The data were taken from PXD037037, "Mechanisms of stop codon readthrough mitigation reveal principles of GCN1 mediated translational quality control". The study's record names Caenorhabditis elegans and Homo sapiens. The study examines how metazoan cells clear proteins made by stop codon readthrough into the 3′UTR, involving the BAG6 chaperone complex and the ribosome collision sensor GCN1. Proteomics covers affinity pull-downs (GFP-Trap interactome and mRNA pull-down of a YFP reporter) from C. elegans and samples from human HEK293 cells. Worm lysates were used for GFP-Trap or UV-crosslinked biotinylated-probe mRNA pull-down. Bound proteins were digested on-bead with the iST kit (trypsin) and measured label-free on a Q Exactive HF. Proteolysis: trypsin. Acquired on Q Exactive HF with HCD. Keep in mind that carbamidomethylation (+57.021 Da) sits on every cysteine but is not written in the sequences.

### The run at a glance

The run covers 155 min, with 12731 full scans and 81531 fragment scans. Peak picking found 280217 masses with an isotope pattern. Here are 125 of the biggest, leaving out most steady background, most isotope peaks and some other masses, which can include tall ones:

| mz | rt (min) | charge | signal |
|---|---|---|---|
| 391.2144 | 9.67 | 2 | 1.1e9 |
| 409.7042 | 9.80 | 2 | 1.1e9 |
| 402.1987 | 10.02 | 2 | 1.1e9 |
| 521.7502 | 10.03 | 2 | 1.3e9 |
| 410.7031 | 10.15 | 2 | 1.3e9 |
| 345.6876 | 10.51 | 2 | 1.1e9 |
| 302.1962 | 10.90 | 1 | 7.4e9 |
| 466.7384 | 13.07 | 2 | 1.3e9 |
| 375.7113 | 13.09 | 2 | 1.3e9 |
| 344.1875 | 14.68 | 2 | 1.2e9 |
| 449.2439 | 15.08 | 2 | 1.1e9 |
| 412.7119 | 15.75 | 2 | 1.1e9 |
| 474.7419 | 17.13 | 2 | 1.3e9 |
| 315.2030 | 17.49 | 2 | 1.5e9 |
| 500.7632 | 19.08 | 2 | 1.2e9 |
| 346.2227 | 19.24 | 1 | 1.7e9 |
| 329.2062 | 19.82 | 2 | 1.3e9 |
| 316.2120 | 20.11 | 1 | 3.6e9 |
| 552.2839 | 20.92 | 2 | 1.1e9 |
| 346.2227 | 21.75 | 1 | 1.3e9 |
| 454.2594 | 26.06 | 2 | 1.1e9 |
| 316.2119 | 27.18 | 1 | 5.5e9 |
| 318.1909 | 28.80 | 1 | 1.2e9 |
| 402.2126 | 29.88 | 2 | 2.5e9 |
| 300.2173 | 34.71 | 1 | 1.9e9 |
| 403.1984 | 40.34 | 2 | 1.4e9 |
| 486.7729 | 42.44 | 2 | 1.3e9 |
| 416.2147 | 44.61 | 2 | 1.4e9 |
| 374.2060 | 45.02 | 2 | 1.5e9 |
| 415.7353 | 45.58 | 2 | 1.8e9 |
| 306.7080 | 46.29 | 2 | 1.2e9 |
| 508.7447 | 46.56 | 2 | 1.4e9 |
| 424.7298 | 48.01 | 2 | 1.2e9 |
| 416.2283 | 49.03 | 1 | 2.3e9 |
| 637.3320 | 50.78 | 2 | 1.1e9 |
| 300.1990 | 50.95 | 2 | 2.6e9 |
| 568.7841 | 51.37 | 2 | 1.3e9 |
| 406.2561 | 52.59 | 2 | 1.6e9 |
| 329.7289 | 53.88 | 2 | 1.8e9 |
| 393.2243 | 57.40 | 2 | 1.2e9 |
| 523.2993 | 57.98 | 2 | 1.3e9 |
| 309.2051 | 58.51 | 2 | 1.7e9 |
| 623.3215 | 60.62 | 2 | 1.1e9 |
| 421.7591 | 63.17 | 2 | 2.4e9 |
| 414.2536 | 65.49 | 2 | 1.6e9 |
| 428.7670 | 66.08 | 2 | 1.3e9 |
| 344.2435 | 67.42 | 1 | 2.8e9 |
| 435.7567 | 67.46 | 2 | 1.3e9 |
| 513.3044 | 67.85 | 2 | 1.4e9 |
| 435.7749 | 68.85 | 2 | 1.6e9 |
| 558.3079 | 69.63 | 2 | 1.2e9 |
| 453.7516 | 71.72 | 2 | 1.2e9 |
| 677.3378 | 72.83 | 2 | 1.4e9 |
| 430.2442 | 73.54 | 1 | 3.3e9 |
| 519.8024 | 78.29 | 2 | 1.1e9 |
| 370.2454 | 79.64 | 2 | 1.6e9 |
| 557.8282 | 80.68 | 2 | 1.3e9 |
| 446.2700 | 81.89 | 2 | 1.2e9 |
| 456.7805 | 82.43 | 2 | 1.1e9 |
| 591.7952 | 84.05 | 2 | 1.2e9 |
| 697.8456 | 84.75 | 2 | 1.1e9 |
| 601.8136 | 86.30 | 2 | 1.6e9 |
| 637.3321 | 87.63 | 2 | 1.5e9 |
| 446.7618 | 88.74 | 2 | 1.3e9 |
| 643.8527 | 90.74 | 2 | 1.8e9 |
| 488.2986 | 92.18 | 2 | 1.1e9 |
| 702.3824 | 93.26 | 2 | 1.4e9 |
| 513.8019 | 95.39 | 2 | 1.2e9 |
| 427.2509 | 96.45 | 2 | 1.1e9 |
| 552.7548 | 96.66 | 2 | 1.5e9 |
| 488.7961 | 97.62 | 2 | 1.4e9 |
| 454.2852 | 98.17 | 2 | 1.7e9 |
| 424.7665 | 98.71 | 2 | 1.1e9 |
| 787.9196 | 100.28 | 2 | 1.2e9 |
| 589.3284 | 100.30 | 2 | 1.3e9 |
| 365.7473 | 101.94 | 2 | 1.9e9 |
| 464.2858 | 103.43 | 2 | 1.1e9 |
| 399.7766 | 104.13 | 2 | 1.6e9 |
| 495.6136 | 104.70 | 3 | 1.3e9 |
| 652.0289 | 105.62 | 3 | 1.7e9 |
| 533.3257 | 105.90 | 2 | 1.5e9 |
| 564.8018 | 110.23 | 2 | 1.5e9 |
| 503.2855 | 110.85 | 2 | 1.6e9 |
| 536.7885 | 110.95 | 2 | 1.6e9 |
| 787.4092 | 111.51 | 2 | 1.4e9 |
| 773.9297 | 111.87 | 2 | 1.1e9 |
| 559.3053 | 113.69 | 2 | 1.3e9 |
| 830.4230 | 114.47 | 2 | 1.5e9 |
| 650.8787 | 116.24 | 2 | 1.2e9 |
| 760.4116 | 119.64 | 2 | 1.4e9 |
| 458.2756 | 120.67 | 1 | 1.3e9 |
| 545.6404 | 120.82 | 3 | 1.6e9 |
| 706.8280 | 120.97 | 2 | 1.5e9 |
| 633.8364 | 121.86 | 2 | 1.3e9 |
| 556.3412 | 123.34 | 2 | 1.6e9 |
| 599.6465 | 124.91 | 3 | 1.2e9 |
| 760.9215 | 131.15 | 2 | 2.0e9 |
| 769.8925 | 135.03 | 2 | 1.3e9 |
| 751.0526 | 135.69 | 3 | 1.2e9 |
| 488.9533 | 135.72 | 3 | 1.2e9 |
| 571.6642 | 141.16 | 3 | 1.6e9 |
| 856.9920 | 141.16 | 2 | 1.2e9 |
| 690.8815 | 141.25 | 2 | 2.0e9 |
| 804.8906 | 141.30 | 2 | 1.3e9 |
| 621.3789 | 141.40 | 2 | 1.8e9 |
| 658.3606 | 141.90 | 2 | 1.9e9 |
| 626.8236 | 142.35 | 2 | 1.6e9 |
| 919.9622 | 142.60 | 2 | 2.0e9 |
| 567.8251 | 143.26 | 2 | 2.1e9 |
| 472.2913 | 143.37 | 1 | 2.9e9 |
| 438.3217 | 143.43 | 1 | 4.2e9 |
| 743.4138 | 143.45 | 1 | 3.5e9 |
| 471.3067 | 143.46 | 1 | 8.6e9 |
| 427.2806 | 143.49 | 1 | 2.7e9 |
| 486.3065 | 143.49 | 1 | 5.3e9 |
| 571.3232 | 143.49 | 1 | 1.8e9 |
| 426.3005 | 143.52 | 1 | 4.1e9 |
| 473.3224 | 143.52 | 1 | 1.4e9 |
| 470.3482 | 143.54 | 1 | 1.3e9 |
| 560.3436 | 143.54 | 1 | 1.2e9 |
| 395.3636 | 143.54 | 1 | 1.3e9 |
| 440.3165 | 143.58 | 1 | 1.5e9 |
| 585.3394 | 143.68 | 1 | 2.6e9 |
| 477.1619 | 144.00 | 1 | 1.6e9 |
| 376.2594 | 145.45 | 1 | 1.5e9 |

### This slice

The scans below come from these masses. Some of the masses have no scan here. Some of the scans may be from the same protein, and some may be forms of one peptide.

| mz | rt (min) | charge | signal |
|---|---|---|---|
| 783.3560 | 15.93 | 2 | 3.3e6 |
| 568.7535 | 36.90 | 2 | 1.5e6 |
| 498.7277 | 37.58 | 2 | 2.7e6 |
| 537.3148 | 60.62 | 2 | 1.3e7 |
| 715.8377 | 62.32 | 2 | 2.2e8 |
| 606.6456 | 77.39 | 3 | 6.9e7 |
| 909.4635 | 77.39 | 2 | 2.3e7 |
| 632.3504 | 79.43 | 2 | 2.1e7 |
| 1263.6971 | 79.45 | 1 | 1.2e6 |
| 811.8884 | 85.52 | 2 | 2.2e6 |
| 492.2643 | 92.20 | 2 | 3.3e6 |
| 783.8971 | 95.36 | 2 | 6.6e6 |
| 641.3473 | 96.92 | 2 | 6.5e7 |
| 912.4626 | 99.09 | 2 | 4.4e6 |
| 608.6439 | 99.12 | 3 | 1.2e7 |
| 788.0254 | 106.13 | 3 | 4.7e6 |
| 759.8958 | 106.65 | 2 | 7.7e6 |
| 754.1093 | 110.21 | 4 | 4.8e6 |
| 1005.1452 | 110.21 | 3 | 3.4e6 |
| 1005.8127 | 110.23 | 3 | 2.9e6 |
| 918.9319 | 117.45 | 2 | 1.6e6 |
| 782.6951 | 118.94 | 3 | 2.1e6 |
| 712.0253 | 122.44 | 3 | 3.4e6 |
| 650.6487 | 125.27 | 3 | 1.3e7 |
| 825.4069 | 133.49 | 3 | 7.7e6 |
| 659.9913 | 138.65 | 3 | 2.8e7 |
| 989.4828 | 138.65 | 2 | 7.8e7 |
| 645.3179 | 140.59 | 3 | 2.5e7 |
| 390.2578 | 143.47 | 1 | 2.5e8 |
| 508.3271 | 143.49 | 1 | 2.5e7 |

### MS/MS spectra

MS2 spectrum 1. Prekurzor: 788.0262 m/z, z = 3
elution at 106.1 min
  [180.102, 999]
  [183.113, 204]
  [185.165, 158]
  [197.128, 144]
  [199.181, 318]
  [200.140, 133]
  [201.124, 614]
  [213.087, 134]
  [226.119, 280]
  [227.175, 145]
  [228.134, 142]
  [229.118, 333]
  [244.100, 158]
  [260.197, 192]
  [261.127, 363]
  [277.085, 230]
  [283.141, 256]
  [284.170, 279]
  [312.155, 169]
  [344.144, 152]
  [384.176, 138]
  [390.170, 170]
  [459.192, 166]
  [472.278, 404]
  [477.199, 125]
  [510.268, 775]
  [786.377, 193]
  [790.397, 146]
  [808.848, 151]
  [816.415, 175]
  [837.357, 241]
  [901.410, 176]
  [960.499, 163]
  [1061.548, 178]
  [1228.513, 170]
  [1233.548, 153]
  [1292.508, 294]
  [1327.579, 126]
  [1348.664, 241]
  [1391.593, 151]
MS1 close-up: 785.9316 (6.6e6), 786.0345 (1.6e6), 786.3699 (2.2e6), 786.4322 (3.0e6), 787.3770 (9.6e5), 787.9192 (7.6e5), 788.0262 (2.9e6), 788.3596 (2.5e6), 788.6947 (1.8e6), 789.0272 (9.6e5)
Candidate: LM(+15.99)ESLVGPQVDEM(+15.99)DFEPEHK (99%)
From: RNA helicase (C24H12.4, O17157)
Assigned peaks: {"b2-CH4SO+": 197.128, "b2+": 261.127, "int GPQ": 283.141, "y2+": 284.170, "int VDE": 344.144, "b3+": 390.170, "b4-H2O+": 459.192, "b4+": 477.199, "y4+": 510.268, "y6+": 786.377, "y13++": 808.848, "y14++": 837.357, "y7+": 901.410, "y10-CH4SO+": 1228.513, "y10+": 1292.508, "y11-CH4SO+": 1327.579, "y11+": 1391.593}
Probably co-isolated: ILGTETGINLEETGK (2+), giving b2+ 227.175, y7+ 790.397, y9+ 960.499, y10+ 1061.548, y13+ 1348.664

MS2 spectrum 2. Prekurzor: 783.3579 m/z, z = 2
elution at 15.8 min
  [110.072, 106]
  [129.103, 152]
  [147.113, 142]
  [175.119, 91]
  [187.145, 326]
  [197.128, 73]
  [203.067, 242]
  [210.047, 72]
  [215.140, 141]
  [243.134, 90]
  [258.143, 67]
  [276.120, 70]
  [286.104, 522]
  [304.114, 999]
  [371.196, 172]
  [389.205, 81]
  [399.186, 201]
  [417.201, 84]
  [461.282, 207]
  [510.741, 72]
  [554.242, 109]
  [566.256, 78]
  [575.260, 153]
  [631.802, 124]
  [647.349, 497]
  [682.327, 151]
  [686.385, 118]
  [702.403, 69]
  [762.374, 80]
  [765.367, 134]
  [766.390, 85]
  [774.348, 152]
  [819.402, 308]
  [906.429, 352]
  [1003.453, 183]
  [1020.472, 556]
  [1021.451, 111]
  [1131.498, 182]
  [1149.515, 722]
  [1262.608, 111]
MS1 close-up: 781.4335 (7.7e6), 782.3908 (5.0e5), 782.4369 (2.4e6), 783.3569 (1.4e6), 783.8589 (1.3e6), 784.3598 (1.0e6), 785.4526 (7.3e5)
Candidate: SDTIENSGDGETRGK (99%)
From: CSD domain-containing protein (cey-4, G5EDV3)
Assigned peaks: {"y1-H2O+": 129.103, "y1+": 147.113, "int TI-CO": 187.145, "int TI-H2O": 197.128, "b2+": 203.067, "int TI": 215.140, "int IE": 243.134, "a3+": 276.120, "b3-H2O+": 286.104, "b3+": 304.114, "a4+": 389.205, "b4-H2O+": 399.186, "b4+": 417.201, "y4+": 461.282, "y10++": 510.741, "y11-H2O++": 566.256, "y11++": 575.260, "y12++": 631.802, "y6+": 647.349, "y13++": 682.327, "y7+": 762.374, "precursor-H2O++": 774.348, "y8+": 819.402, "y9+": 906.429, "y10-NH3+": 1003.453, "y10+": 1020.472, "y11-H2O+": 1131.498, "y11+": 1149.515, "y12+": 1262.608}

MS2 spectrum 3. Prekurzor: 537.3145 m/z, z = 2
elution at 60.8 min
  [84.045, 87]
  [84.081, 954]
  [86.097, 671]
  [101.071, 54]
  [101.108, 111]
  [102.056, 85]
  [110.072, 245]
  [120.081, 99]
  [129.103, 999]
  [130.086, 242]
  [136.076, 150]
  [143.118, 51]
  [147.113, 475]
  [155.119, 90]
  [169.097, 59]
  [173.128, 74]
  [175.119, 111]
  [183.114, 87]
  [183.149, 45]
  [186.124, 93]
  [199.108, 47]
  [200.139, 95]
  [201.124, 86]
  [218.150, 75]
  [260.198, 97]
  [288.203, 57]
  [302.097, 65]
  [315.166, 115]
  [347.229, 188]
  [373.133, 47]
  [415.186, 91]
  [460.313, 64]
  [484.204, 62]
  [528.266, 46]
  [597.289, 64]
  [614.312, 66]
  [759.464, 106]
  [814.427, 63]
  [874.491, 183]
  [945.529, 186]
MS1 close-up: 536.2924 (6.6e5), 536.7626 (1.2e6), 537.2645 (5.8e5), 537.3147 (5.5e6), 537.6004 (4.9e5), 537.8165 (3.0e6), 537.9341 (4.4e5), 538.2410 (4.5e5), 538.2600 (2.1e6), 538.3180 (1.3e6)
Candidate: GLDSQLISLK (80%) / something unlisted (20%)
From: REST corepressor 2 (RCOR2, Q8IZ40, Homo sapiens), if the peptide is right
Assigned peaks: {"Q-NH3 immonium": 84.045, "K-NH3 immonium": 84.081, "L/I immonium": 86.097, "Q immonium": 101.071, "K immonium": 101.108, "y1-H2O+": 129.103, "y1-NH3+": 130.086, "a2+": 143.118, "y1+": 147.113, "y2+": 260.198, "y3+": 347.229, "y4+": 460.313, "b5-NH3+": 484.204, "b6-NH3+": 597.289, "b6+": 614.312, "b8+": 814.427}

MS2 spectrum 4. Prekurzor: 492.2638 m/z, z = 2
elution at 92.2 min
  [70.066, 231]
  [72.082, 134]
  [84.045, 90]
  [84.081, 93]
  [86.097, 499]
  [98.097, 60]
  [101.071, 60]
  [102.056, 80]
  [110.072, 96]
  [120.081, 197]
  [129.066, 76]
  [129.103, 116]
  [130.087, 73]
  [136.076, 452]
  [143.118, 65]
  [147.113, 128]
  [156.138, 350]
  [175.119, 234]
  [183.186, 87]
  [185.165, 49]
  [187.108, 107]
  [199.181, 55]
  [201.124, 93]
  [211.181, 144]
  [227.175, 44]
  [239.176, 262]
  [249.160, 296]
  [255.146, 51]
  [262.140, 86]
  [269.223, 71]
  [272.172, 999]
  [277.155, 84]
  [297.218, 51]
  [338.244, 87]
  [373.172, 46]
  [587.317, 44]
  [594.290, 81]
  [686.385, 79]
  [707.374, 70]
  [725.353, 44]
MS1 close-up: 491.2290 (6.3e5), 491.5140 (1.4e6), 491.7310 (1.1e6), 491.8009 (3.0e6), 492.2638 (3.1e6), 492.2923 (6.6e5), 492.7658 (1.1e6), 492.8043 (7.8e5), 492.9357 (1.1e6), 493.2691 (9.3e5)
Candidate: YLIGFQN(+0.98)K (70%) / something unlisted (30%)
From: Translocon-associated protein subunit alpha (trap-1, Q95XT5), if the peptide is right
Assigned peaks: {"Q-NH3 immonium": 84.045, "K-NH3 immonium": 84.081, "L/I immonium": 86.097, "Q immonium": 101.071, "F immonium": 120.081, "y1-H2O+": 129.103, "y1-NH3+": 130.087, "Y immonium": 136.076, "y1+": 147.113, "a2+": 249.160, "y2+": 262.140, "b2+": 277.155, "y3-NH3+": 373.172, "y5+": 594.290, "y6+": 707.374}

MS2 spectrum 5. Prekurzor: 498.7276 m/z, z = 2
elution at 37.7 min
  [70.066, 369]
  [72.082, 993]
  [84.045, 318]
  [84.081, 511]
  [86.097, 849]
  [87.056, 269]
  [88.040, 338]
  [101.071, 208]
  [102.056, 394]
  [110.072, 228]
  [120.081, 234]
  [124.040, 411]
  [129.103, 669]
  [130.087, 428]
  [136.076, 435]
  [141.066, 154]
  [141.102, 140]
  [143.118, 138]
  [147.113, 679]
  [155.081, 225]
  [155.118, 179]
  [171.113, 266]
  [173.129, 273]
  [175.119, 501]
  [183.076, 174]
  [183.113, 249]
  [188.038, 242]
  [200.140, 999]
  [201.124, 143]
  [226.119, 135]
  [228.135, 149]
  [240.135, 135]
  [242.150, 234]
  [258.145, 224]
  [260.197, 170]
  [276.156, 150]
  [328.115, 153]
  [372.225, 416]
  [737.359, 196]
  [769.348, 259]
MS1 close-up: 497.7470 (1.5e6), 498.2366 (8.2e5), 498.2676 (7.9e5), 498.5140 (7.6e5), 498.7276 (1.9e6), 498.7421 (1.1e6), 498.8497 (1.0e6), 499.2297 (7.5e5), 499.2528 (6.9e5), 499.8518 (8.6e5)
Candidate: GM(+15.99)DFSAPGAK (60%) / something unlisted (40%)
From: RNA helicase (C24H12.4, O17157), if the peptide is right
Assigned peaks: {"P immonium": 70.066, "K-NH3 immonium": 84.081, "D immonium": 88.040, "F immonium": 120.081, "y1-H2O+": 129.103, "y1-NH3+": 130.087, "b2-CH4SO+": 141.066, "y1+": 147.113, "y2-H2O+": 200.140, "y2-NH3+": 201.124, "y3-NH3+": 258.145, "y4+": 372.225}

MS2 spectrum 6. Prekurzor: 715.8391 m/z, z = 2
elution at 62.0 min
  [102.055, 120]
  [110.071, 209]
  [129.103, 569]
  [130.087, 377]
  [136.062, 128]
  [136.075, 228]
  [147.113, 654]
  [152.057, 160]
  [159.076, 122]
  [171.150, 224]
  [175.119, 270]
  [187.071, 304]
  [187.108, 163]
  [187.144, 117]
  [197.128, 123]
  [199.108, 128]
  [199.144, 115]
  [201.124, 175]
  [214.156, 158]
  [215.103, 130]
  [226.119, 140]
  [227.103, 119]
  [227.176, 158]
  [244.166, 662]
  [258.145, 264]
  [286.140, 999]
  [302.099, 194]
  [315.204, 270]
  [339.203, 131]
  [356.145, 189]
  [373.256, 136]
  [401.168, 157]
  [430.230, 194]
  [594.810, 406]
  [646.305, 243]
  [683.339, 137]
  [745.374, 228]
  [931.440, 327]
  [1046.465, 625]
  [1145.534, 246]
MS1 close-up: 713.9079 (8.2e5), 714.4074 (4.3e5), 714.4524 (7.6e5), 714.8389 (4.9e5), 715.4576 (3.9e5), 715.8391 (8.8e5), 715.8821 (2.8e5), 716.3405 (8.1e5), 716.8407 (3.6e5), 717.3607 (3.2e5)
Candidate: ADVVDGEVTDDAPK (99%)
From: Translocon-associated protein subunit alpha (trap-1, Q95XT5)
Assigned peaks: {"E immonium": 102.055, "y1-H2O+": 129.103, "y1-NH3+": 130.087, "y1+": 147.113, "a2+": 159.076, "int VV-CO": 171.150, "b2+": 187.071, "int DV-CO": 187.108, "int VV": 199.144, "int VT": 201.124, "int DV": 215.103, "y2+": 244.166, "a3+": 258.145, "b3+": 286.140, "int DGE": 302.099, "y3+": 315.204, "int VDGE": 401.168, "y4+": 430.230, "y6+": 646.305, "y7+": 745.374, "y9+": 931.440, "y10+": 1046.465, "y11+": 1145.534}

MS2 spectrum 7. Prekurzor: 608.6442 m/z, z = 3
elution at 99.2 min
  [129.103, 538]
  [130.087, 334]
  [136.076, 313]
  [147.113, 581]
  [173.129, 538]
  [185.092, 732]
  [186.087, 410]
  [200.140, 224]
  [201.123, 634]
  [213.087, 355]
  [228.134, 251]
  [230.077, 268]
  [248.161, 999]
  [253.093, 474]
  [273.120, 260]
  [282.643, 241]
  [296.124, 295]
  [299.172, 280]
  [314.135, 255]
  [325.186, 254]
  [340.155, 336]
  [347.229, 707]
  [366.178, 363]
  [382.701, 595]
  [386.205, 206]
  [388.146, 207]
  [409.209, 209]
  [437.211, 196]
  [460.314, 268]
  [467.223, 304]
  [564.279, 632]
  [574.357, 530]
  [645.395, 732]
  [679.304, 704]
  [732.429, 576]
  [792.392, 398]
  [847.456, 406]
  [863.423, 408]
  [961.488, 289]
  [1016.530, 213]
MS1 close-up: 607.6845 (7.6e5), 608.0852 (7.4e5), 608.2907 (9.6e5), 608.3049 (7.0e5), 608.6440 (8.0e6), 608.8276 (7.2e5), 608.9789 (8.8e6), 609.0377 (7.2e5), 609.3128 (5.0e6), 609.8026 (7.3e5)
Candidate: DPTIHDIANDSANIVTK (99%)
From: Chondroitin proteoglycan 4 domain-containing protein (gldi-5, Q17966)
Assigned peaks: {"y1-H2O+": 129.103, "y1-NH3+": 130.087, "y1+": 147.113, "int VT-CO": 173.129, "a2+": 185.092, "int AN": 186.087, "int NI-CO": 200.140, "int VT": 201.123, "b2+": 213.087, "int NI": 228.134, "int ND": 230.077, "y2+": 248.161, "int HD": 253.093, "int SAN": 273.120, "b5++": 282.643, "b3-H2O+": 296.124, "int IAN": 299.172, "b3+": 314.135, "b6++": 340.155, "y3+": 347.229, "int IHD": 366.178, "int SANI": 386.205, "int ANDS": 388.146, "b4-H2O+": 409.209, "int HDIA": 437.211, "y4+": 460.314, "int TIHD": 467.223, "b5+": 564.279, "y5+": 574.357, "y6+": 645.395, "b6+": 679.304, "y7+": 732.429, "b7+": 792.392, "y8+": 847.456, "b8+": 863.423, "y9+": 961.488}

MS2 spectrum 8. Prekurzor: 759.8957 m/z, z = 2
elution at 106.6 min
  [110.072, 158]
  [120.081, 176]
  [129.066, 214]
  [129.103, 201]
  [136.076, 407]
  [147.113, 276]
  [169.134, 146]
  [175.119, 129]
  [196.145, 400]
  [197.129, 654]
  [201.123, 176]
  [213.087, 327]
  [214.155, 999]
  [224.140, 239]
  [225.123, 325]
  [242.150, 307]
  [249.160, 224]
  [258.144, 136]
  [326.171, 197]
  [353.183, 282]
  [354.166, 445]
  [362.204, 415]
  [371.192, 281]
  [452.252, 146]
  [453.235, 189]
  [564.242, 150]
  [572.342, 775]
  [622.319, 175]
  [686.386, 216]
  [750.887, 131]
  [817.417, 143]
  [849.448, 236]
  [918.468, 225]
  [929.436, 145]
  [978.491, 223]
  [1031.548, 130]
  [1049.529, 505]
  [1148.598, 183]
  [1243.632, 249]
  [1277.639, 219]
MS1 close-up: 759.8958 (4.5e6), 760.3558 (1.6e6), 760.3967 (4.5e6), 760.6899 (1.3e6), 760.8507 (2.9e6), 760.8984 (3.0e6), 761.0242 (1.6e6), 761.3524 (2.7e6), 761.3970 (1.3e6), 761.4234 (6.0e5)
Candidate: QIEVAEYNPLSQK (99%)
From: Ammonium transporter AmtB-like domain-containing protein (rhr-1, Q22947)
Assigned peaks: {"y1-H2O+": 129.103, "Y immonium": 136.076, "y1+": 147.113, "int LS": 201.123, "a2+": 214.155, "b2-H2O+": 224.140, "b2-NH3+": 225.123, "b2+": 242.150, "y2-NH3+": 258.144, "b3-H2O+": 353.183, "b3-NH3+": 354.166, "y3+": 362.204, "b3+": 371.192, "b4-H2O+": 452.252, "b4-NH3+": 453.235, "y5+": 572.342, "y6+": 686.386, "precursor-H2O++": 750.887, "y7+": 849.448, "b8-H2O+": 929.436, "y8+": 978.491, "y9+": 1049.529, "y10+": 1148.598, "y11+": 1277.639}
Probably co-isolated: LYPDLTEQISNAR (2+), giving y1+ 175.119, y7+ 817.417, y8+ 918.468, y9+ 1031.548, y11+ 1243.632

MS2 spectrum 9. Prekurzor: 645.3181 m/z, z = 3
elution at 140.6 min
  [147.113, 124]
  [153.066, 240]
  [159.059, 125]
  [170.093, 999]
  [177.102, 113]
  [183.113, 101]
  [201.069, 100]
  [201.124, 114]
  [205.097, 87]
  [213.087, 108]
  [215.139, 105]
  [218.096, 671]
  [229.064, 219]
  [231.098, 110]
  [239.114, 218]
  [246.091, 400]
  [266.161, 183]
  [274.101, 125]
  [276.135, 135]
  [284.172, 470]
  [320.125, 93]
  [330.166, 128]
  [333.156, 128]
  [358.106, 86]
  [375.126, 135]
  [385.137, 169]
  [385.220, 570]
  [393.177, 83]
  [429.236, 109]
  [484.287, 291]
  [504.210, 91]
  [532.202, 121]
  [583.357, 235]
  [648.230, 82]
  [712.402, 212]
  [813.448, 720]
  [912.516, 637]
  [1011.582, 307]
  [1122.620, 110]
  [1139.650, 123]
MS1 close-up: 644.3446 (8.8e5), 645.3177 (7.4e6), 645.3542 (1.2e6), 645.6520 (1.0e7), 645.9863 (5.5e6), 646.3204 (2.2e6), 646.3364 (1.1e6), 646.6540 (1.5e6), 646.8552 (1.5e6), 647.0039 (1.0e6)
Candidate: NMETDGFQVVTEVVTHK (99%)
From: Phosphoenolpyruvate carboxykinase [GTP] (pck-1, O44906)
Assigned peaks: {"y1+": 147.113, "int GF-CO": 177.102, "int VT-H2O": 183.113, "int VT": 201.124, "int GF": 205.097, "int ET-H2O": 213.087, "a2+": 218.096, "b2-NH3+": 229.064, "int ET": 231.098, "int TH": 239.114, "b2+": 246.091, "y2-H2O+": 266.161, "int TDG": 274.101, "int FQ": 276.135, "y2+": 284.172, "int DGF": 320.125, "int VTE": 330.166, "int GFQ": 333.156, "b3-NH3+": 358.106, "y3+": 385.220, "int VVTE": 429.236, "y4+": 484.287, "y5+": 583.357, "b6+": 648.230, "y6+": 712.402, "y7+": 813.448, "y8+": 912.516, "y9+": 1011.582, "y10-NH3+": 1122.620, "y10+": 1139.650}

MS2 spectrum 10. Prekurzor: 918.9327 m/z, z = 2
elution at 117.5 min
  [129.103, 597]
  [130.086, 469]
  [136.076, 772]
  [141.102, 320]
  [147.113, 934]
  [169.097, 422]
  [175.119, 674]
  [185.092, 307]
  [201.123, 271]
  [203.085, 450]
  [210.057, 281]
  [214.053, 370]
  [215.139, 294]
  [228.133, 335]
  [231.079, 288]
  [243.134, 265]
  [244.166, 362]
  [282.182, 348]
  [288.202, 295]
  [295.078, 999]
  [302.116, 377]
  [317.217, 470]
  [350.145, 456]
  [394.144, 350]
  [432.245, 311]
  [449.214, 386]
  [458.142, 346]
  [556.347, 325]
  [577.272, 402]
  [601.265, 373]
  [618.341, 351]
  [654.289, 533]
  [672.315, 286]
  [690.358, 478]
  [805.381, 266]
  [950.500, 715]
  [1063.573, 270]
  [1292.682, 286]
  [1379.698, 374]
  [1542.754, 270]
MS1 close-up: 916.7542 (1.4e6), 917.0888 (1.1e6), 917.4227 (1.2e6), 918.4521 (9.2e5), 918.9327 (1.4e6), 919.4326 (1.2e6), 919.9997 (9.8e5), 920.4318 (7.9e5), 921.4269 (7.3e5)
Candidate: M(+15.99)M(+15.99)YSTQIGQFSVDGIK (99%)
From: protein disulfide-isomerase (CELE_Y49E10.4, Q9XTU8)
Assigned peaks: {"y1-H2O+": 129.103, "y1-NH3+": 130.086, "Y immonium": 136.076, "y1+": 147.113, "b2-CH4SO+": 231.079, "b2+": 295.078, "y3+": 317.217, "b3-CH4SO+": 394.144, "y4+": 432.245, "b3+": 458.142, "y6+": 618.341, "y13++": 690.358, "y9+": 950.500, "y10+": 1063.573, "y12+": 1292.682, "y13+": 1379.698, "y14+": 1542.754}

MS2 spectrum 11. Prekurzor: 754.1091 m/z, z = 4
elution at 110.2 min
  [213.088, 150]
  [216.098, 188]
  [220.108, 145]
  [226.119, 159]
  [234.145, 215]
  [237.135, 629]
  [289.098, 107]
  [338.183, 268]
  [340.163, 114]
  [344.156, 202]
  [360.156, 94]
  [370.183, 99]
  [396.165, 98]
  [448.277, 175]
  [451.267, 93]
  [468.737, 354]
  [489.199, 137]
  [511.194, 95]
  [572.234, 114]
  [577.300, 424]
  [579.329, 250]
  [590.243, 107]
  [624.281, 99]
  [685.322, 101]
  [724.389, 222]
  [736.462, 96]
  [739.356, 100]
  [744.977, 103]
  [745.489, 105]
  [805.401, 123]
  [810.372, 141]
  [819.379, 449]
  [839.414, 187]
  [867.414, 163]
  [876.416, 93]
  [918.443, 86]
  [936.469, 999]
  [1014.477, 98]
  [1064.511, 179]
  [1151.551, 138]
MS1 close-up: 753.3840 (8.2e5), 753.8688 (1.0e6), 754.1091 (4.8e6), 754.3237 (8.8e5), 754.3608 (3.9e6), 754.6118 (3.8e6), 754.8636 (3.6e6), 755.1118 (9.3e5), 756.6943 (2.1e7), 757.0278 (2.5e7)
Candidate: VHTLQCQFLDSHGNPQNTPDFETLSK (99%)
From: Chondroitin proteoglycan 4 domain-containing protein (gldi-5, Q17966)
Assigned peaks: {"int PD": 213.088, "int NT": 216.098, "int PQ": 226.119, "y2+": 234.145, "b2+": 237.135, "int QC": 289.098, "b3+": 338.183, "int NPQ": 340.163, "int QNT": 344.156, "int PDF": 360.156, "b6++": 370.183, "int SHGN": 396.165, "y4+": 448.277, "b4+": 451.267, "y8++": 468.737, "int PDFE": 489.199, "b5+": 579.329, "int PDFET": 590.243, "y6+": 724.389, "b6+": 739.356, "b14-H2O++": 810.372, "b14++": 819.379, "y7+": 839.414, "b7+": 867.414, "y8+": 936.469, "b8+": 1014.477, "y10+": 1151.551}

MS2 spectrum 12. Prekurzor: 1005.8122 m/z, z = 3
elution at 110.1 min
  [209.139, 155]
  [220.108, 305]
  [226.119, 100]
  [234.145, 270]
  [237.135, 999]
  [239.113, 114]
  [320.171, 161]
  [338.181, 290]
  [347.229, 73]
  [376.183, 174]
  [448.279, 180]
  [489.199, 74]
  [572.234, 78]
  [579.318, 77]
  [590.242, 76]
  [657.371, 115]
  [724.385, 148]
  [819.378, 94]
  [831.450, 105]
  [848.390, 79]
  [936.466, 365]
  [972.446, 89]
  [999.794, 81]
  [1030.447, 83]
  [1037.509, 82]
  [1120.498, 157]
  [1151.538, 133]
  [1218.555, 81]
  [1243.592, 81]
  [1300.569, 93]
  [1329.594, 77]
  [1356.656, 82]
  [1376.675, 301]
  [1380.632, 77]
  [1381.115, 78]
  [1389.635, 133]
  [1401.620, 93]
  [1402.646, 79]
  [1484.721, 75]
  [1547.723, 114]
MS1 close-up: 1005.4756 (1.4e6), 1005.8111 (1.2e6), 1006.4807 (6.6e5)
Candidate: VHTLQCQFLDSHGNPQNTPDFETLSK isolated at M+2 (85%) / something unlisted (15%)
From: Chondroitin proteoglycan 4 domain-containing protein (gldi-5, Q17966)
Assigned peaks: {"a2+": 209.139, "int PQ": 226.119, "y2+": 234.145, "b2+": 237.135, "int HT": 239.113, "b3-H2O+": 320.171, "b3+": 338.181, "y3+": 347.229, "int FLD": 376.183, "y4+": 448.279, "int PDFE": 489.199, "b5+": 579.318, "int PDFET": 590.242, "y6+": 724.385, "b14++": 819.378, "y8+": 936.466, "y9+": 1037.509, "y10+": 1151.538, "y23-H2O++": 1329.594, "y12+": 1376.675, "y24-NH3++": 1380.632, "y14+": 1547.723}

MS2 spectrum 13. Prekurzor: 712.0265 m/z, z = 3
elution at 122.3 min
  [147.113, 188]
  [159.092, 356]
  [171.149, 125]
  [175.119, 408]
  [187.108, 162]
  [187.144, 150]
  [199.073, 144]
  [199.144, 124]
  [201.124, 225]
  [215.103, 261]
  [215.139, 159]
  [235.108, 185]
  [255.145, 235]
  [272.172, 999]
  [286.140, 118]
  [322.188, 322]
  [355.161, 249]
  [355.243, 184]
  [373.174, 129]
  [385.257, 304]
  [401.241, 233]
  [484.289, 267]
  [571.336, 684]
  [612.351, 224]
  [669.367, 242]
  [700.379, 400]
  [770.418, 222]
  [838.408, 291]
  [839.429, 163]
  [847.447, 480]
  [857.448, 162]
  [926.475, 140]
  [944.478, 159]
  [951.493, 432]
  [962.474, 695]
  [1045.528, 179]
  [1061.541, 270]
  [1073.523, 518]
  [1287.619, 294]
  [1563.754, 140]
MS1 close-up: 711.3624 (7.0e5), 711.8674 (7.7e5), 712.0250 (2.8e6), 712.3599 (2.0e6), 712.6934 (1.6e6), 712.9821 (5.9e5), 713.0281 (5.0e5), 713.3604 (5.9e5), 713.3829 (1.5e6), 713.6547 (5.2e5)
Candidate: RVVEQGTSSEVDFEWIPR (99%)
From: Translocon-associated protein subunit alpha (trap-1, Q95XT5)
Assigned peaks: {"W immonium": 159.092, "int VV-CO": 171.149, "y1+": 175.119, "int VD-CO": 187.108, "int VV": 199.144, "int VD": 215.103, "y2-NH3+": 255.145, "y2+": 272.172, "b3+": 355.243, "y3+": 385.257, "b4+": 484.289, "y4+": 571.336, "b5+": 612.351, "b6+": 669.367, "y5+": 700.379, "b7+": 770.418, "y6+": 847.447, "b8+": 857.448, "b9-H2O+": 926.475, "b9+": 944.478, "y7+": 962.474, "a10+": 1045.528, "y8+": 1061.541, "b10+": 1073.523, "b12+": 1287.619}

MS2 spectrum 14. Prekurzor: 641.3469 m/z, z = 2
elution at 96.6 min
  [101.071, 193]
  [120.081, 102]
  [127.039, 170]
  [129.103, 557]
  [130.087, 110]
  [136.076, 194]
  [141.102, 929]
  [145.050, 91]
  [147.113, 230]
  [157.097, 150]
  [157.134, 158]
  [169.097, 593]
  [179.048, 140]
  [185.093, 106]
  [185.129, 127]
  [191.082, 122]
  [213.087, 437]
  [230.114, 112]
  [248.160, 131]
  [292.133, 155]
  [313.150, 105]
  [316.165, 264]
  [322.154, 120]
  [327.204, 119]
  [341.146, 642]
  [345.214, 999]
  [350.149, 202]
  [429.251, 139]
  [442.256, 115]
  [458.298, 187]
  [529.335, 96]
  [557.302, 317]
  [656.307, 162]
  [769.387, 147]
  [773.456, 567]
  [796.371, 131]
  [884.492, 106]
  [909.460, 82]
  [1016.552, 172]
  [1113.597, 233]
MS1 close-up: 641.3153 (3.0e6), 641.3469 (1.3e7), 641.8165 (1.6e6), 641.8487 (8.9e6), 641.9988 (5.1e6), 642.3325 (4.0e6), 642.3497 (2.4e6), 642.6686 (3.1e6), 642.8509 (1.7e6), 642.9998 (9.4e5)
Candidate: PAPDQPFALPTK (99%)
From: Probable holocytochrome-c-type synthase (cchl-1, P53703)
Assigned peaks: {"Q immonium": 101.071, "F immonium": 120.081, "y1-H2O+": 129.103, "y1-NH3+": 130.087, "a2+": 141.102, "y1+": 147.113, "int AL-CO": 157.134, "b2+": 169.097, "int PD-CO": 185.093, "int AL": 185.129, "int PD": 213.087, "y2+": 248.160, "int PFA": 316.165, "y3-H2O+": 327.204, "int PDQ": 341.146, "y3+": 345.214, "int PFAL": 429.251, "y8-H2O++": 442.256, "y4+": 458.298, "y5+": 529.335, "y10++": 557.302, "int PDQPFA": 656.307, "y7+": 773.456, "y8-NH3+": 884.492, "y9+": 1016.552, "y10+": 1113.597}

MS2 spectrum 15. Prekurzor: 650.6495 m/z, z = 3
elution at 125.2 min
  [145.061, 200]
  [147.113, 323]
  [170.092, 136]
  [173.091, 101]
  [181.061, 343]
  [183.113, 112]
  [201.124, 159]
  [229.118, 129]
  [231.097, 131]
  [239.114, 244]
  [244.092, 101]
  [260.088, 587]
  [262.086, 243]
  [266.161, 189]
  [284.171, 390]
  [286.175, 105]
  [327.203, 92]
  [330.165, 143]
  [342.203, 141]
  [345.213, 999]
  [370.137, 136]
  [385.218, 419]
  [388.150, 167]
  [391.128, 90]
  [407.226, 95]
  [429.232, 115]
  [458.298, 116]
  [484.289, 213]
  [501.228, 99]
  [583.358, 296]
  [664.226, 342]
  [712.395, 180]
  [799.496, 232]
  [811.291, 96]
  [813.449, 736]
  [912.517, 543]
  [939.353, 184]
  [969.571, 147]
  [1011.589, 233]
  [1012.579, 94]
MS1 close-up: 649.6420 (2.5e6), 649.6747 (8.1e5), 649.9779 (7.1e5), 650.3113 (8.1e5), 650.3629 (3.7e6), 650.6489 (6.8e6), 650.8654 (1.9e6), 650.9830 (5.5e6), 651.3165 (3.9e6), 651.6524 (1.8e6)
Compared with scan 9, the neutral mass is about 15.99 Da heavier. Shared peaks include scan 9's y2+, y3+, y4+, y5+, y6+, y7+, y8+ and y9+. Shifted by that mass: that scan's b2+ to 262.086, b6+ to 664.226.
Candidate: NM(+15.99)ETDGFQVVTEVVTHK (99%)
From: Phosphoenolpyruvate carboxykinase [GTP] (pck-1, O44906)
Assigned peaks: {"y1+": 147.113, "int VT-H2O": 183.113, "int VT": 201.124, "int EV": 229.118, "int ET": 231.097, "int TH": 239.114, "b2+": 262.086, "y2-H2O+": 266.161, "y2+": 284.171, "int QVV": 327.203, "int VTE": 330.165, "y3+": 385.218, "b3+": 391.128, "y7++": 407.226, "int VVTE": 429.232, "y4+": 484.289, "y5+": 583.358, "b6+": 664.226, "y6+": 712.395, "b7+": 811.291, "y7+": 813.449, "y8+": 912.517, "b8+": 939.353, "y9+": 1011.589}

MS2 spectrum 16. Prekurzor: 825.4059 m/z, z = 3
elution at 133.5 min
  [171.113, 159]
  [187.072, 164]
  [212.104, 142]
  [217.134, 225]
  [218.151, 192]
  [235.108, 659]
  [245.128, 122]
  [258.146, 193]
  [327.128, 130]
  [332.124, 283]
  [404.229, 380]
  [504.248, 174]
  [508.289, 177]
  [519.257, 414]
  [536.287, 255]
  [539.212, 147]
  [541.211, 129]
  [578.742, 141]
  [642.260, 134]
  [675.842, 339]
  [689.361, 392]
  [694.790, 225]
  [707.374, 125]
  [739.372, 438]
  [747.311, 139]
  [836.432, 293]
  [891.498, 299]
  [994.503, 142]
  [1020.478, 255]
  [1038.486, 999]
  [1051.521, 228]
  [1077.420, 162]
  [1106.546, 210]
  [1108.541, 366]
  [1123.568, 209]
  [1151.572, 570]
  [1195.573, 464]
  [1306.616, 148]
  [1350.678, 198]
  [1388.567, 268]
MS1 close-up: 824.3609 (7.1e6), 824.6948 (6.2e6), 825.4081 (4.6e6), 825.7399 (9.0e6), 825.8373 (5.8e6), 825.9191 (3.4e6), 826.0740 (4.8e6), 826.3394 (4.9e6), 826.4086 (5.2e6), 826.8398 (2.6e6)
Candidate: GILDHPSSSSGIQSGGGTFGIDWAK (99%)
From: Rhomboid domain-containing protein (C09G9.1, Q17871)
Assigned peaks: {"b2+": 171.113, "y2+": 218.151, "int SGI": 258.146, "y3+": 404.229, "a5+": 508.289, "y4+": 519.257, "b5+": 536.287, "y6+": 689.361, "y7+": 836.432, "y9+": 994.503, "b11-H2O+": 1020.478, "b11+": 1038.486, "y10+": 1051.521, "y11+": 1108.541, "b12+": 1151.572, "y12+": 1195.573, "y13-NH3+": 1306.616}

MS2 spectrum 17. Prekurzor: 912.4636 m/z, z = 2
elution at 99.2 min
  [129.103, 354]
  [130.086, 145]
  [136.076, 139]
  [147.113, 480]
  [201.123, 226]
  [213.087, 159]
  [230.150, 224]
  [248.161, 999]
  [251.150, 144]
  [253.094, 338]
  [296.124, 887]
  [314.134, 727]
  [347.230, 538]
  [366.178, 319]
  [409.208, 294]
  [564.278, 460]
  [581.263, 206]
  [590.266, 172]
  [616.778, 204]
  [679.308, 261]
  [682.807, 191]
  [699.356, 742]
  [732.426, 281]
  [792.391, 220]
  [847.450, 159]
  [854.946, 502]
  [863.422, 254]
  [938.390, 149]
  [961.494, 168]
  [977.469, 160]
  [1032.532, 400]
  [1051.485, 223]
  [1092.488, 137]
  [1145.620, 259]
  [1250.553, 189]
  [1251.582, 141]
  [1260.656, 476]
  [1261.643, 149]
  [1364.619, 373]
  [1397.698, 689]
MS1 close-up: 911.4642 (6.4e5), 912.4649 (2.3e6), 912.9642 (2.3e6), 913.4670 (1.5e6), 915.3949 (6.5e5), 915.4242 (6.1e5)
Same neutral mass as scan 7, in a different charge state and at about the same time. The peaks in common include that scan's b7+, b8+, y1+, y2+, y3+, y7+, y8+ and y9+.
Candidate: DPTIHDIANDSANIVTK (99%)
From: Chondroitin proteoglycan 4 domain-containing protein (gldi-5, Q17966)
Assigned peaks: {"y1-H2O+": 129.103, "y1-NH3+": 130.086, "y1+": 147.113, "int VT": 201.123, "b2+": 213.087, "y2-H2O+": 230.150, "y2+": 248.161, "int IH": 251.150, "int HD": 253.094, "b3-H2O+": 296.124, "b3+": 314.134, "y3+": 347.230, "int IHD": 366.178, "b4-H2O+": 409.208, "b5+": 564.278, "b11-H2O++": 581.263, "b11++": 590.266, "b12-H2O++": 616.778, "b6+": 679.308, "b13++": 682.807, "y13++": 699.356, "y7+": 732.426, "b7+": 792.391, "y8+": 847.450, "y16++": 854.946, "b8+": 863.422, "y9+": 961.494, "b9+": 977.469, "y10+": 1032.532, "b10+": 1092.488, "y11+": 1145.620, "b12+": 1250.553, "y12+": 1260.656, "b13+": 1364.619, "y13+": 1397.698}

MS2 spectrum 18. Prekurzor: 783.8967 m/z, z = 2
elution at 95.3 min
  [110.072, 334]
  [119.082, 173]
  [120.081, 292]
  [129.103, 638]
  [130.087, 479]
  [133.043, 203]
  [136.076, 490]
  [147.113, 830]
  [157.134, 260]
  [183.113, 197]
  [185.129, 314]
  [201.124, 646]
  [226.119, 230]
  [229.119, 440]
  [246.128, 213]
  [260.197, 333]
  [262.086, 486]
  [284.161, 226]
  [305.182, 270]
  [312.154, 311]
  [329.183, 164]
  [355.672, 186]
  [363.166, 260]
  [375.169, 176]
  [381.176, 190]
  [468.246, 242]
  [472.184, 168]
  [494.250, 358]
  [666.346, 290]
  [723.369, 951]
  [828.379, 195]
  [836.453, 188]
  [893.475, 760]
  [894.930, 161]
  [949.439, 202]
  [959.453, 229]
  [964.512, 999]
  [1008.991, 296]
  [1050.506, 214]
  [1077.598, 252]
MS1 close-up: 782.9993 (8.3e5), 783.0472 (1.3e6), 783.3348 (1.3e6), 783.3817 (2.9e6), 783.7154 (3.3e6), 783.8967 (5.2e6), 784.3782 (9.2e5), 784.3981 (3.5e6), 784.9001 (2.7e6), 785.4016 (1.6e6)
Candidate: EVTCIAGIGPTYGTK (99%)
From: Barrier-to-autointegration factor 1 (baf-1, Q03565)
Assigned peaks: {"y1-H2O+": 129.103, "y1-NH3+": 130.087, "C(cam) immonium": 133.043, "Y immonium": 136.076, "y1+": 147.113, "int IA-CO": 157.134, "int IA": 185.129, "a2+": 201.124, "b2+": 229.119, "int TC": 262.086, "y3+": 305.182, "b3-H2O+": 312.154, "int TCI": 375.169, "y4+": 468.246, "b4-H2O+": 472.184, "y6+": 666.346, "y7+": 723.369, "y8+": 836.453, "y9+": 893.475, "y10+": 964.512, "y11+": 1077.598}

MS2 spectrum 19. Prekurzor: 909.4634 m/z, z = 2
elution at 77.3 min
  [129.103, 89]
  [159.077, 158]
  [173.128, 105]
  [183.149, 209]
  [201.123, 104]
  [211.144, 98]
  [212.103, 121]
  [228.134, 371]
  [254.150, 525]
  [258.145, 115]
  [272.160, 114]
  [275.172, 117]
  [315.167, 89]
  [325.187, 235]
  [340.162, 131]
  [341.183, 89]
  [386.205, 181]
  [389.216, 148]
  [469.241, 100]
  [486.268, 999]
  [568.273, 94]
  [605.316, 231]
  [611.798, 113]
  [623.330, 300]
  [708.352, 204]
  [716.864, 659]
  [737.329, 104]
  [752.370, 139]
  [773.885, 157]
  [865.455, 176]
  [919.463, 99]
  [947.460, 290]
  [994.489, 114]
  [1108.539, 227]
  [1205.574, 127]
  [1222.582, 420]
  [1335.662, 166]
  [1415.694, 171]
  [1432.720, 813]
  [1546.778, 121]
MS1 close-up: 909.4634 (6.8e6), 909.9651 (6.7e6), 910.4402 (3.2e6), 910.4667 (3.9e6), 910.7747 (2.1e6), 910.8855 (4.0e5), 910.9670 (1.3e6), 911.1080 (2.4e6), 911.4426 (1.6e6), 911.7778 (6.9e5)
Candidate: ASINPLNNELEHPNQK (99%)
From: Probable holocytochrome-c-type synthase (cchl-1, P53703)
Assigned peaks: {"y1-H2O+": 129.103, "b2+": 159.077, "int SI-CO": 173.128, "int PL-CO": 183.149, "int SI": 201.123, "int PL": 211.144, "int NP": 212.103, "int IN": 228.134, "b3-H2O+": 254.150, "y2-NH3+": 258.145, "b3+": 272.160, "y2+": 275.172, "int SIN": 315.167, "int INP": 325.187, "int PNQ": 340.162, "b4+": 386.205, "y3+": 389.216, "y4-NH3+": 469.241, "y4+": 486.268, "int PLNNE": 568.273, "y10++": 611.798, "y5+": 623.330, "y12-NH3++": 708.352, "y12++": 716.864, "y6+": 752.370, "y13++": 773.885, "y7+": 865.455, "y8+": 994.489, "y9+": 1108.539, "y10+": 1222.582, "y11+": 1335.662, "y12-NH3+": 1415.694, "y12+": 1432.720}

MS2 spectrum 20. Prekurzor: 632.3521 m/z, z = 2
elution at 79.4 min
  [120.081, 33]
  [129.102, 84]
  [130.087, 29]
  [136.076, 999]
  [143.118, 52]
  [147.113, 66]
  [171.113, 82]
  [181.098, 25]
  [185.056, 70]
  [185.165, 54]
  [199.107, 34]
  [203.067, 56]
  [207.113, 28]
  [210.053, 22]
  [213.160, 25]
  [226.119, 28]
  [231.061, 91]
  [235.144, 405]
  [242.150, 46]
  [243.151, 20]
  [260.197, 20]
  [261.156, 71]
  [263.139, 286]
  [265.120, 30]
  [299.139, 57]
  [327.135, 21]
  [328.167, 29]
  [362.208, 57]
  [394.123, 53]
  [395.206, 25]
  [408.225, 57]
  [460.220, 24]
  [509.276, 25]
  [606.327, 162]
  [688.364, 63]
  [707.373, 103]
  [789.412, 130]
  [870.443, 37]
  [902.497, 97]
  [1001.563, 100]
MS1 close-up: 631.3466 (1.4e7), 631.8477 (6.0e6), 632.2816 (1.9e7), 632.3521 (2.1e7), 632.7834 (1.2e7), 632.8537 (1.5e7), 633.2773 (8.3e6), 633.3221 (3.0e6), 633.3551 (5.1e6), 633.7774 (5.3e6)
Candidate: YVVLTGNQELK (99%)
From: Aquaporin-9 (aqp-2, Q17571)
Assigned peaks: {"y1-H2O+": 129.102, "y1-NH3+": 130.087, "Y immonium": 136.076, "y1+": 147.113, "int VL-CO": 185.165, "int VL": 213.160, "a2+": 235.144, "y2+": 260.197, "b2+": 263.139, "b3+": 362.208, "y7++": 395.206, "y6+": 688.364, "y7+": 789.412, "y8+": 902.497, "y9+": 1001.563}

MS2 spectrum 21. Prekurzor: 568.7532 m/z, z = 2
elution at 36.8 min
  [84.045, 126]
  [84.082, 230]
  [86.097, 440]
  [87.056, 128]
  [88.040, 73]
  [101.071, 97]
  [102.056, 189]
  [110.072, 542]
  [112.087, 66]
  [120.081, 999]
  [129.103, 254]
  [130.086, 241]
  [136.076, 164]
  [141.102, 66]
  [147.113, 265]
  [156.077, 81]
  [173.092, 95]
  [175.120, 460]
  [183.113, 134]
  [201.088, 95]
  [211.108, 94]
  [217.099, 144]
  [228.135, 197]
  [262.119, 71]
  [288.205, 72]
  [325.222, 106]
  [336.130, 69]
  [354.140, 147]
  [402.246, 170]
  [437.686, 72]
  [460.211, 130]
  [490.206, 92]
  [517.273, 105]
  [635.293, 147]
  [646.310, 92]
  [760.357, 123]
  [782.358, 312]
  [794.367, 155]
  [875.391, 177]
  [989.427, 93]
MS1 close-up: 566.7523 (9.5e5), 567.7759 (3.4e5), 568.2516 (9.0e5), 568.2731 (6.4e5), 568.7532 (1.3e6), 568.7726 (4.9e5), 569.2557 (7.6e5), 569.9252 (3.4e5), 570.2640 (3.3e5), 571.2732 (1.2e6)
Candidate: FNDNEDNLR (99%)
From: ABC1 atypical kinase-like domain-containing protein (CELE_Y32H12A.7, A0A8S4QBT6)
Assigned peaks: {"E-H2O immonium": 84.045, "L/I immonium": 86.097, "N immonium": 87.056, "D immonium": 88.040, "E immonium": 102.056, "R-NH3 immonium": 112.087, "F immonium": 120.081, "y1+": 175.120, "b2+": 262.119, "y2+": 288.205, "y3+": 402.246, "y4+": 517.273, "y5+": 646.310, "y6+": 760.357, "y7+": 875.391, "y8+": 989.427}

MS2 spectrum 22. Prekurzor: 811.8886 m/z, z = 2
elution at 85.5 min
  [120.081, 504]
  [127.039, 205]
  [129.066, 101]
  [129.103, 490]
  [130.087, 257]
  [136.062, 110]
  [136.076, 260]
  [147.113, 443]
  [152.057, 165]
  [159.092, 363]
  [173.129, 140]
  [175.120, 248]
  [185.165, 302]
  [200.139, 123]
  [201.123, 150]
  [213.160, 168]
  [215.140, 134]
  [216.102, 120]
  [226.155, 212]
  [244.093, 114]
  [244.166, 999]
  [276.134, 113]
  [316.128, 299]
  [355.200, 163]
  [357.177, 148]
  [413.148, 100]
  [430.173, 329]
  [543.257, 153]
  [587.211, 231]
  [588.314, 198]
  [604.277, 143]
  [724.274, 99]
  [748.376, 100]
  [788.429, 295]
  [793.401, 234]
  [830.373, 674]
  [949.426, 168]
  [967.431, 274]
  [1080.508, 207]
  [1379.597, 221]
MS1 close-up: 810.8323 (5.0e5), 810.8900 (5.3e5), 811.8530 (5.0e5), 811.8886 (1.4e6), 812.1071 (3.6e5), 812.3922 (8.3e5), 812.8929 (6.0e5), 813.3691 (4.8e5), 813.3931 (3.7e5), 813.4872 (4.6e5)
Candidate: WENLLHPECAEPK (99%)
From: Probable holocytochrome-c-type synthase (cchl-1, P53703)
Assigned peaks: {"y1-H2O+": 129.103, "y1-NH3+": 130.087, "y1+": 147.113, "W immonium": 159.092, "y2-H2O+": 226.155, "int EN": 244.093, "y2+": 244.166, "b2+": 316.128, "y3-H2O+": 355.200, "int ENL": 357.177, "b3-NH3+": 413.148, "b3+": 430.173, "b4+": 543.257, "int PECAE": 587.211, "y5+": 604.277, "b6+": 793.401, "y7+": 830.373, "y8-H2O+": 949.426, "y8+": 967.431, "y9+": 1080.508, "b11+": 1379.597}

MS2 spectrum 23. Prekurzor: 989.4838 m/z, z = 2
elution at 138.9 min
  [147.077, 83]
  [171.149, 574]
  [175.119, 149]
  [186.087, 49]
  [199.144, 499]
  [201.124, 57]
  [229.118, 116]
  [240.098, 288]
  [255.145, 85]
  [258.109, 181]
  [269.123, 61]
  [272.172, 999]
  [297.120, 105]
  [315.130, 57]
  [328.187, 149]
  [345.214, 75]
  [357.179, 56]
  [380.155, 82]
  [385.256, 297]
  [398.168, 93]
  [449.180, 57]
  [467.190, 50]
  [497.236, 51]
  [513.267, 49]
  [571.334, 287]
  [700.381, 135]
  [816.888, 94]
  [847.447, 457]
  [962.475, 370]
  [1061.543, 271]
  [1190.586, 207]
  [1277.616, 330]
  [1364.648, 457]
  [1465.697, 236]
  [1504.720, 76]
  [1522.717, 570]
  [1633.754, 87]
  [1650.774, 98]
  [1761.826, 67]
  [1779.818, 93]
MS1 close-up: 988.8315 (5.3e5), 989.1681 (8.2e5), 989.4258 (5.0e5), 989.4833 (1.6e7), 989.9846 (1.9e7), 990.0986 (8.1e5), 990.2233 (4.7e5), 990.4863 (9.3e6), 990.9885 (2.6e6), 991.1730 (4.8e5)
Against scan 13, the neutral mass is about 156.10 Da lighter. Shared peaks include scan 13's y1+, y2+, y3+, y4+, y5+, y6+, y7+ and y8+. Shifted by that mass: scan 13's b3+ to 199.144 (b2+ here), b4+ to 328.187 (b3+ here), b6+ to 513.267 (b5+ here).
Candidate: VVEQGTSSEVDFEWIPR (99%)
From: Translocon-associated protein subunit alpha (trap-1, Q95XT5)
Assigned peaks: {"a2+": 171.149, "y1+": 175.119, "int QG": 186.087, "b2+": 199.144, "int VE-CO": 201.124, "int VE": 229.118, "int EQ-H2O": 240.098, "y2-NH3+": 255.145, "int EQ": 258.109, "y2+": 272.172, "int EQG-H2O": 297.120, "int EQG": 315.130, "b3+": 328.187, "int VEQ": 357.179, "y3+": 385.256, "b5+": 513.267, "y4+": 571.334, "y5+": 700.381, "y14-H2O++": 816.888, "y6+": 847.447, "y7+": 962.475, "y8+": 1061.543, "y9+": 1190.586, "y10+": 1277.616, "y11+": 1364.648, "y12+": 1465.697, "y13-H2O+": 1504.720, "y13+": 1522.717, "y14-NH3+": 1633.754, "y14+": 1650.774, "y15+": 1779.818}

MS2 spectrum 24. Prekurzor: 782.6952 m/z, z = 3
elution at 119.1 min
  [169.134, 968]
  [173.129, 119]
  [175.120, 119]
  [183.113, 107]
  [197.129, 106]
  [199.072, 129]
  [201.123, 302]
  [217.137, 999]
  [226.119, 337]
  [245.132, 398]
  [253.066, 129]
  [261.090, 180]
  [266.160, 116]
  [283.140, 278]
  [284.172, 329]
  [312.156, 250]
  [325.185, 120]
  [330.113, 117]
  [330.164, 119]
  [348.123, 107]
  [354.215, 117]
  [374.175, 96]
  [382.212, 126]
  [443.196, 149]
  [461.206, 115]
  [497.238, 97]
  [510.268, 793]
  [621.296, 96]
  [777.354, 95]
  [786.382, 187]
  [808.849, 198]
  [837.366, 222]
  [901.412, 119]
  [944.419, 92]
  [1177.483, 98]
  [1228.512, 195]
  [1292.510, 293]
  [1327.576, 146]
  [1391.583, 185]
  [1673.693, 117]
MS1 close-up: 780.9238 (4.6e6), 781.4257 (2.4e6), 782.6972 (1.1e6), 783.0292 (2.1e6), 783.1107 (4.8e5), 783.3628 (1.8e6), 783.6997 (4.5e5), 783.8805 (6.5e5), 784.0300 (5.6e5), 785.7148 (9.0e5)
Against scan 1, the neutral mass is about 15.99 Da lighter. Shared peaks include that scan's y2+, y4+, y6+, y7+, y10+, y11+, y13++ and y14++. Shifted by that mass: that scan's b2+ to 245.132, b3+ to 374.175, b4+ to 461.206.
Candidate: LMESLVGPQVDEM(+15.99)DFEPEHK (99%)
From: RNA helicase (C24H12.4, O17157)
Assigned peaks: {"int SL-CO": 173.129, "int SL-H2O": 183.113, "int SL": 201.123, "a2+": 217.137, "int PQ": 226.119, "b2+": 245.132, "int ME": 261.090, "y2-H2O+": 266.160, "int GPQ": 283.140, "y2+": 284.172, "int ESL-H2O": 312.156, "int PQV": 325.185, "int MES-H2O": 330.113, "int ESL": 330.164, "int MES": 348.123, "b3+": 374.175, "int VGPQ": 382.212, "b4-H2O+": 443.196, "b4+": 461.206, "y4+": 510.268, "y5-H2O+": 621.296, "y6+": 786.382, "y13++": 808.849, "y14++": 837.366, "y7+": 901.412, "y9+": 1177.483, "y10-CH4SO+": 1228.512, "y10+": 1292.510, "y11-CH4SO+": 1327.576, "y11+": 1391.583}

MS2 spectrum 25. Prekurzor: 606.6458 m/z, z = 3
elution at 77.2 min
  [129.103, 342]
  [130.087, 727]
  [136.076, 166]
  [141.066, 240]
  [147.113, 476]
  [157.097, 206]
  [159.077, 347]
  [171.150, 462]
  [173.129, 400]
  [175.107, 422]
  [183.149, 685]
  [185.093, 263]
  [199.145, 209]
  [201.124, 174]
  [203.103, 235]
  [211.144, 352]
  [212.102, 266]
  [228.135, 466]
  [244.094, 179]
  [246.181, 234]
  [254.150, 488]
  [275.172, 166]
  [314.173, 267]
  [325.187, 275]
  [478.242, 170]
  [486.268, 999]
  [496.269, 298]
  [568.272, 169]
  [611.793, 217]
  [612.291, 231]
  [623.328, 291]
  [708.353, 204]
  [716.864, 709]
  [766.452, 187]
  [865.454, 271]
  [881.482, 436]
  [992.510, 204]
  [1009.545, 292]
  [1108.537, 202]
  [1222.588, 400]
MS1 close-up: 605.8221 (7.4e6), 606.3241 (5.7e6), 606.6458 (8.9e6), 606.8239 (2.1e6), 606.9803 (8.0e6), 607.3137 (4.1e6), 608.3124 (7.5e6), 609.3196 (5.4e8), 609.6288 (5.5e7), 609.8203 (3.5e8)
The same neutral mass as scan 19, in a different charge state and at about the same time. Shared peaks include that scan's y2+, y4+, y5+, y7+, y9+, y10+, y10++ and y12++.
Candidate: ASINPLNNELEHPNQK (99%)
From: Probable holocytochrome-c-type synthase (cchl-1, P53703)
Assigned peaks: {"y1-H2O+": 129.103, "y1-NH3+": 130.087, "b2-H2O+": 141.066, "y1+": 147.113, "b2+": 159.077, "int SI-CO": 173.129, "int PL-CO": 183.149, "int SI": 201.124, "int PL": 211.144, "int NP": 212.102, "int IN": 228.135, "int NE": 244.094, "b3-H2O+": 254.150, "y2+": 275.172, "int INP": 325.187, "y4+": 486.268, "int PLNNE": 568.272, "y10++": 611.793, "y10++ isotope": 612.291, "y5+": 623.328, "y12-NH3++": 708.353, "y12++": 716.864, "y7+": 865.454, "y9+": 1108.537, "y10+": 1222.588}

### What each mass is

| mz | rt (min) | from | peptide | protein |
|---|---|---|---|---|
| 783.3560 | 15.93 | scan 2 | SDTIENSGDGETRGK | cey-4 |
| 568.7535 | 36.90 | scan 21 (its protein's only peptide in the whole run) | FNDNEDNLR | ABC1 atypical kinase-like domain-containing protein (A0A8S4QBT6) (rests on one peptide) |
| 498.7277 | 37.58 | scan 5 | GM(+15.99)DFSAPGAK (uncertain) | C24H12.4, if the peptide is right |
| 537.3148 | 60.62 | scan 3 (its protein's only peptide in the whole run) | GLDSQLISLK (uncertain) | RCOR2, if the peptide is right (rests on one peptide) |
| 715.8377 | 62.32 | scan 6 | ADVVDGEVTDDAPK | trap-1 |
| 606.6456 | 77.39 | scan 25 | ASINPLNNELEHPNQK | cchl-1 |
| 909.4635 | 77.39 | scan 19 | ASINPLNNELEHPNQK | cchl-1 |
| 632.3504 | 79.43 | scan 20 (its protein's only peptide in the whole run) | YVVLTGNQELK | aqp-2 (rests on one peptide) |
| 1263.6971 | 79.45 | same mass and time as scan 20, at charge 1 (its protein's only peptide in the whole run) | YVVLTGNQELK | aqp-2 (rests on one peptide) |
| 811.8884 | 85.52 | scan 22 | WENLLHPECAEPK | cchl-1 |
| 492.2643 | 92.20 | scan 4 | YLIGFQN(+0.98)K (uncertain) | trap-1, if the peptide is right |
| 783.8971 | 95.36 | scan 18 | EVTCIAGIGPTYGTK | baf-1 |
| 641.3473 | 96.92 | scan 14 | PAPDQPFALPTK | cchl-1 |
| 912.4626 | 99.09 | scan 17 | DPTIHDIANDSANIVTK | gldi-5 |
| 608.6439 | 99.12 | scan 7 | DPTIHDIANDSANIVTK | gldi-5 |
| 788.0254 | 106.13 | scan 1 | LM(+15.99)ESLVGPQVDEM(+15.99)DFEPEHK | C24H12.4 |
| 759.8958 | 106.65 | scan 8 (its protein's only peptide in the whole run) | QIEVAEYNPLSQK | rhr-1 (rests on one peptide) |
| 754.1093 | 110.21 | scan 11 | VHTLQCQFLDSHGNPQNTPDFETLSK | gldi-5 |
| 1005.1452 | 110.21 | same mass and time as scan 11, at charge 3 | VHTLQCQFLDSHGNPQNTPDFETLSK | gldi-5 |
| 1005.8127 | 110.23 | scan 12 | VHTLQCQFLDSHGNPQNTPDFETLSK isolated at M+2 | gldi-5 |
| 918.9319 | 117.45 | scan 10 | M(+15.99)M(+15.99)YSTQIGQFSVDGIK | protein disulfide-isomerase (Q9XTU8) |
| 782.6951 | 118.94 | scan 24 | LMESLVGPQVDEM(+15.99)DFEPEHK | C24H12.4 |
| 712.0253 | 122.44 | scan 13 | RVVEQGTSSEVDFEWIPR | trap-1 |
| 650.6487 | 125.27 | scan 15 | NM(+15.99)ETDGFQVVTEVVTHK | pck-1 |
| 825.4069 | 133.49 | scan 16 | GILDHPSSSSGIQSGGGTFGIDWAK | C09G9.1 |
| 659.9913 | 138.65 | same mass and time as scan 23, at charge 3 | VVEQGTSSEVDFEWIPR | trap-1 |
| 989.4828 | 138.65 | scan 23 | VVEQGTSSEVDFEWIPR | trap-1 |
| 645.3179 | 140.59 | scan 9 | NMETDGFQVVTEVVTHK | pck-1 |
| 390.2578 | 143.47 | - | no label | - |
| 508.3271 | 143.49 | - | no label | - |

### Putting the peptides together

- Scans 6, 13 and 23: 3 peptides of Translocon-associated protein subunit alpha (trap-1, Q95XT5). These scans cover residues 20-33 and 214-231 of its 257 residues. Scan 4 may belong here too.
- Scans 7, 11, 12 and 17: 2 peptides of Chondroitin proteoglycan 4 domain-containing protein (gldi-5, Q17966). These scans cover residues 19-35 and 312-337 of its 397 residues.
- Scans 14, 19, 22 and 25: 3 peptides of Probable holocytochrome-c-type synthase (cchl-1, P53703). These scans cover residues 64-91 and 157-169 of its 280 residues.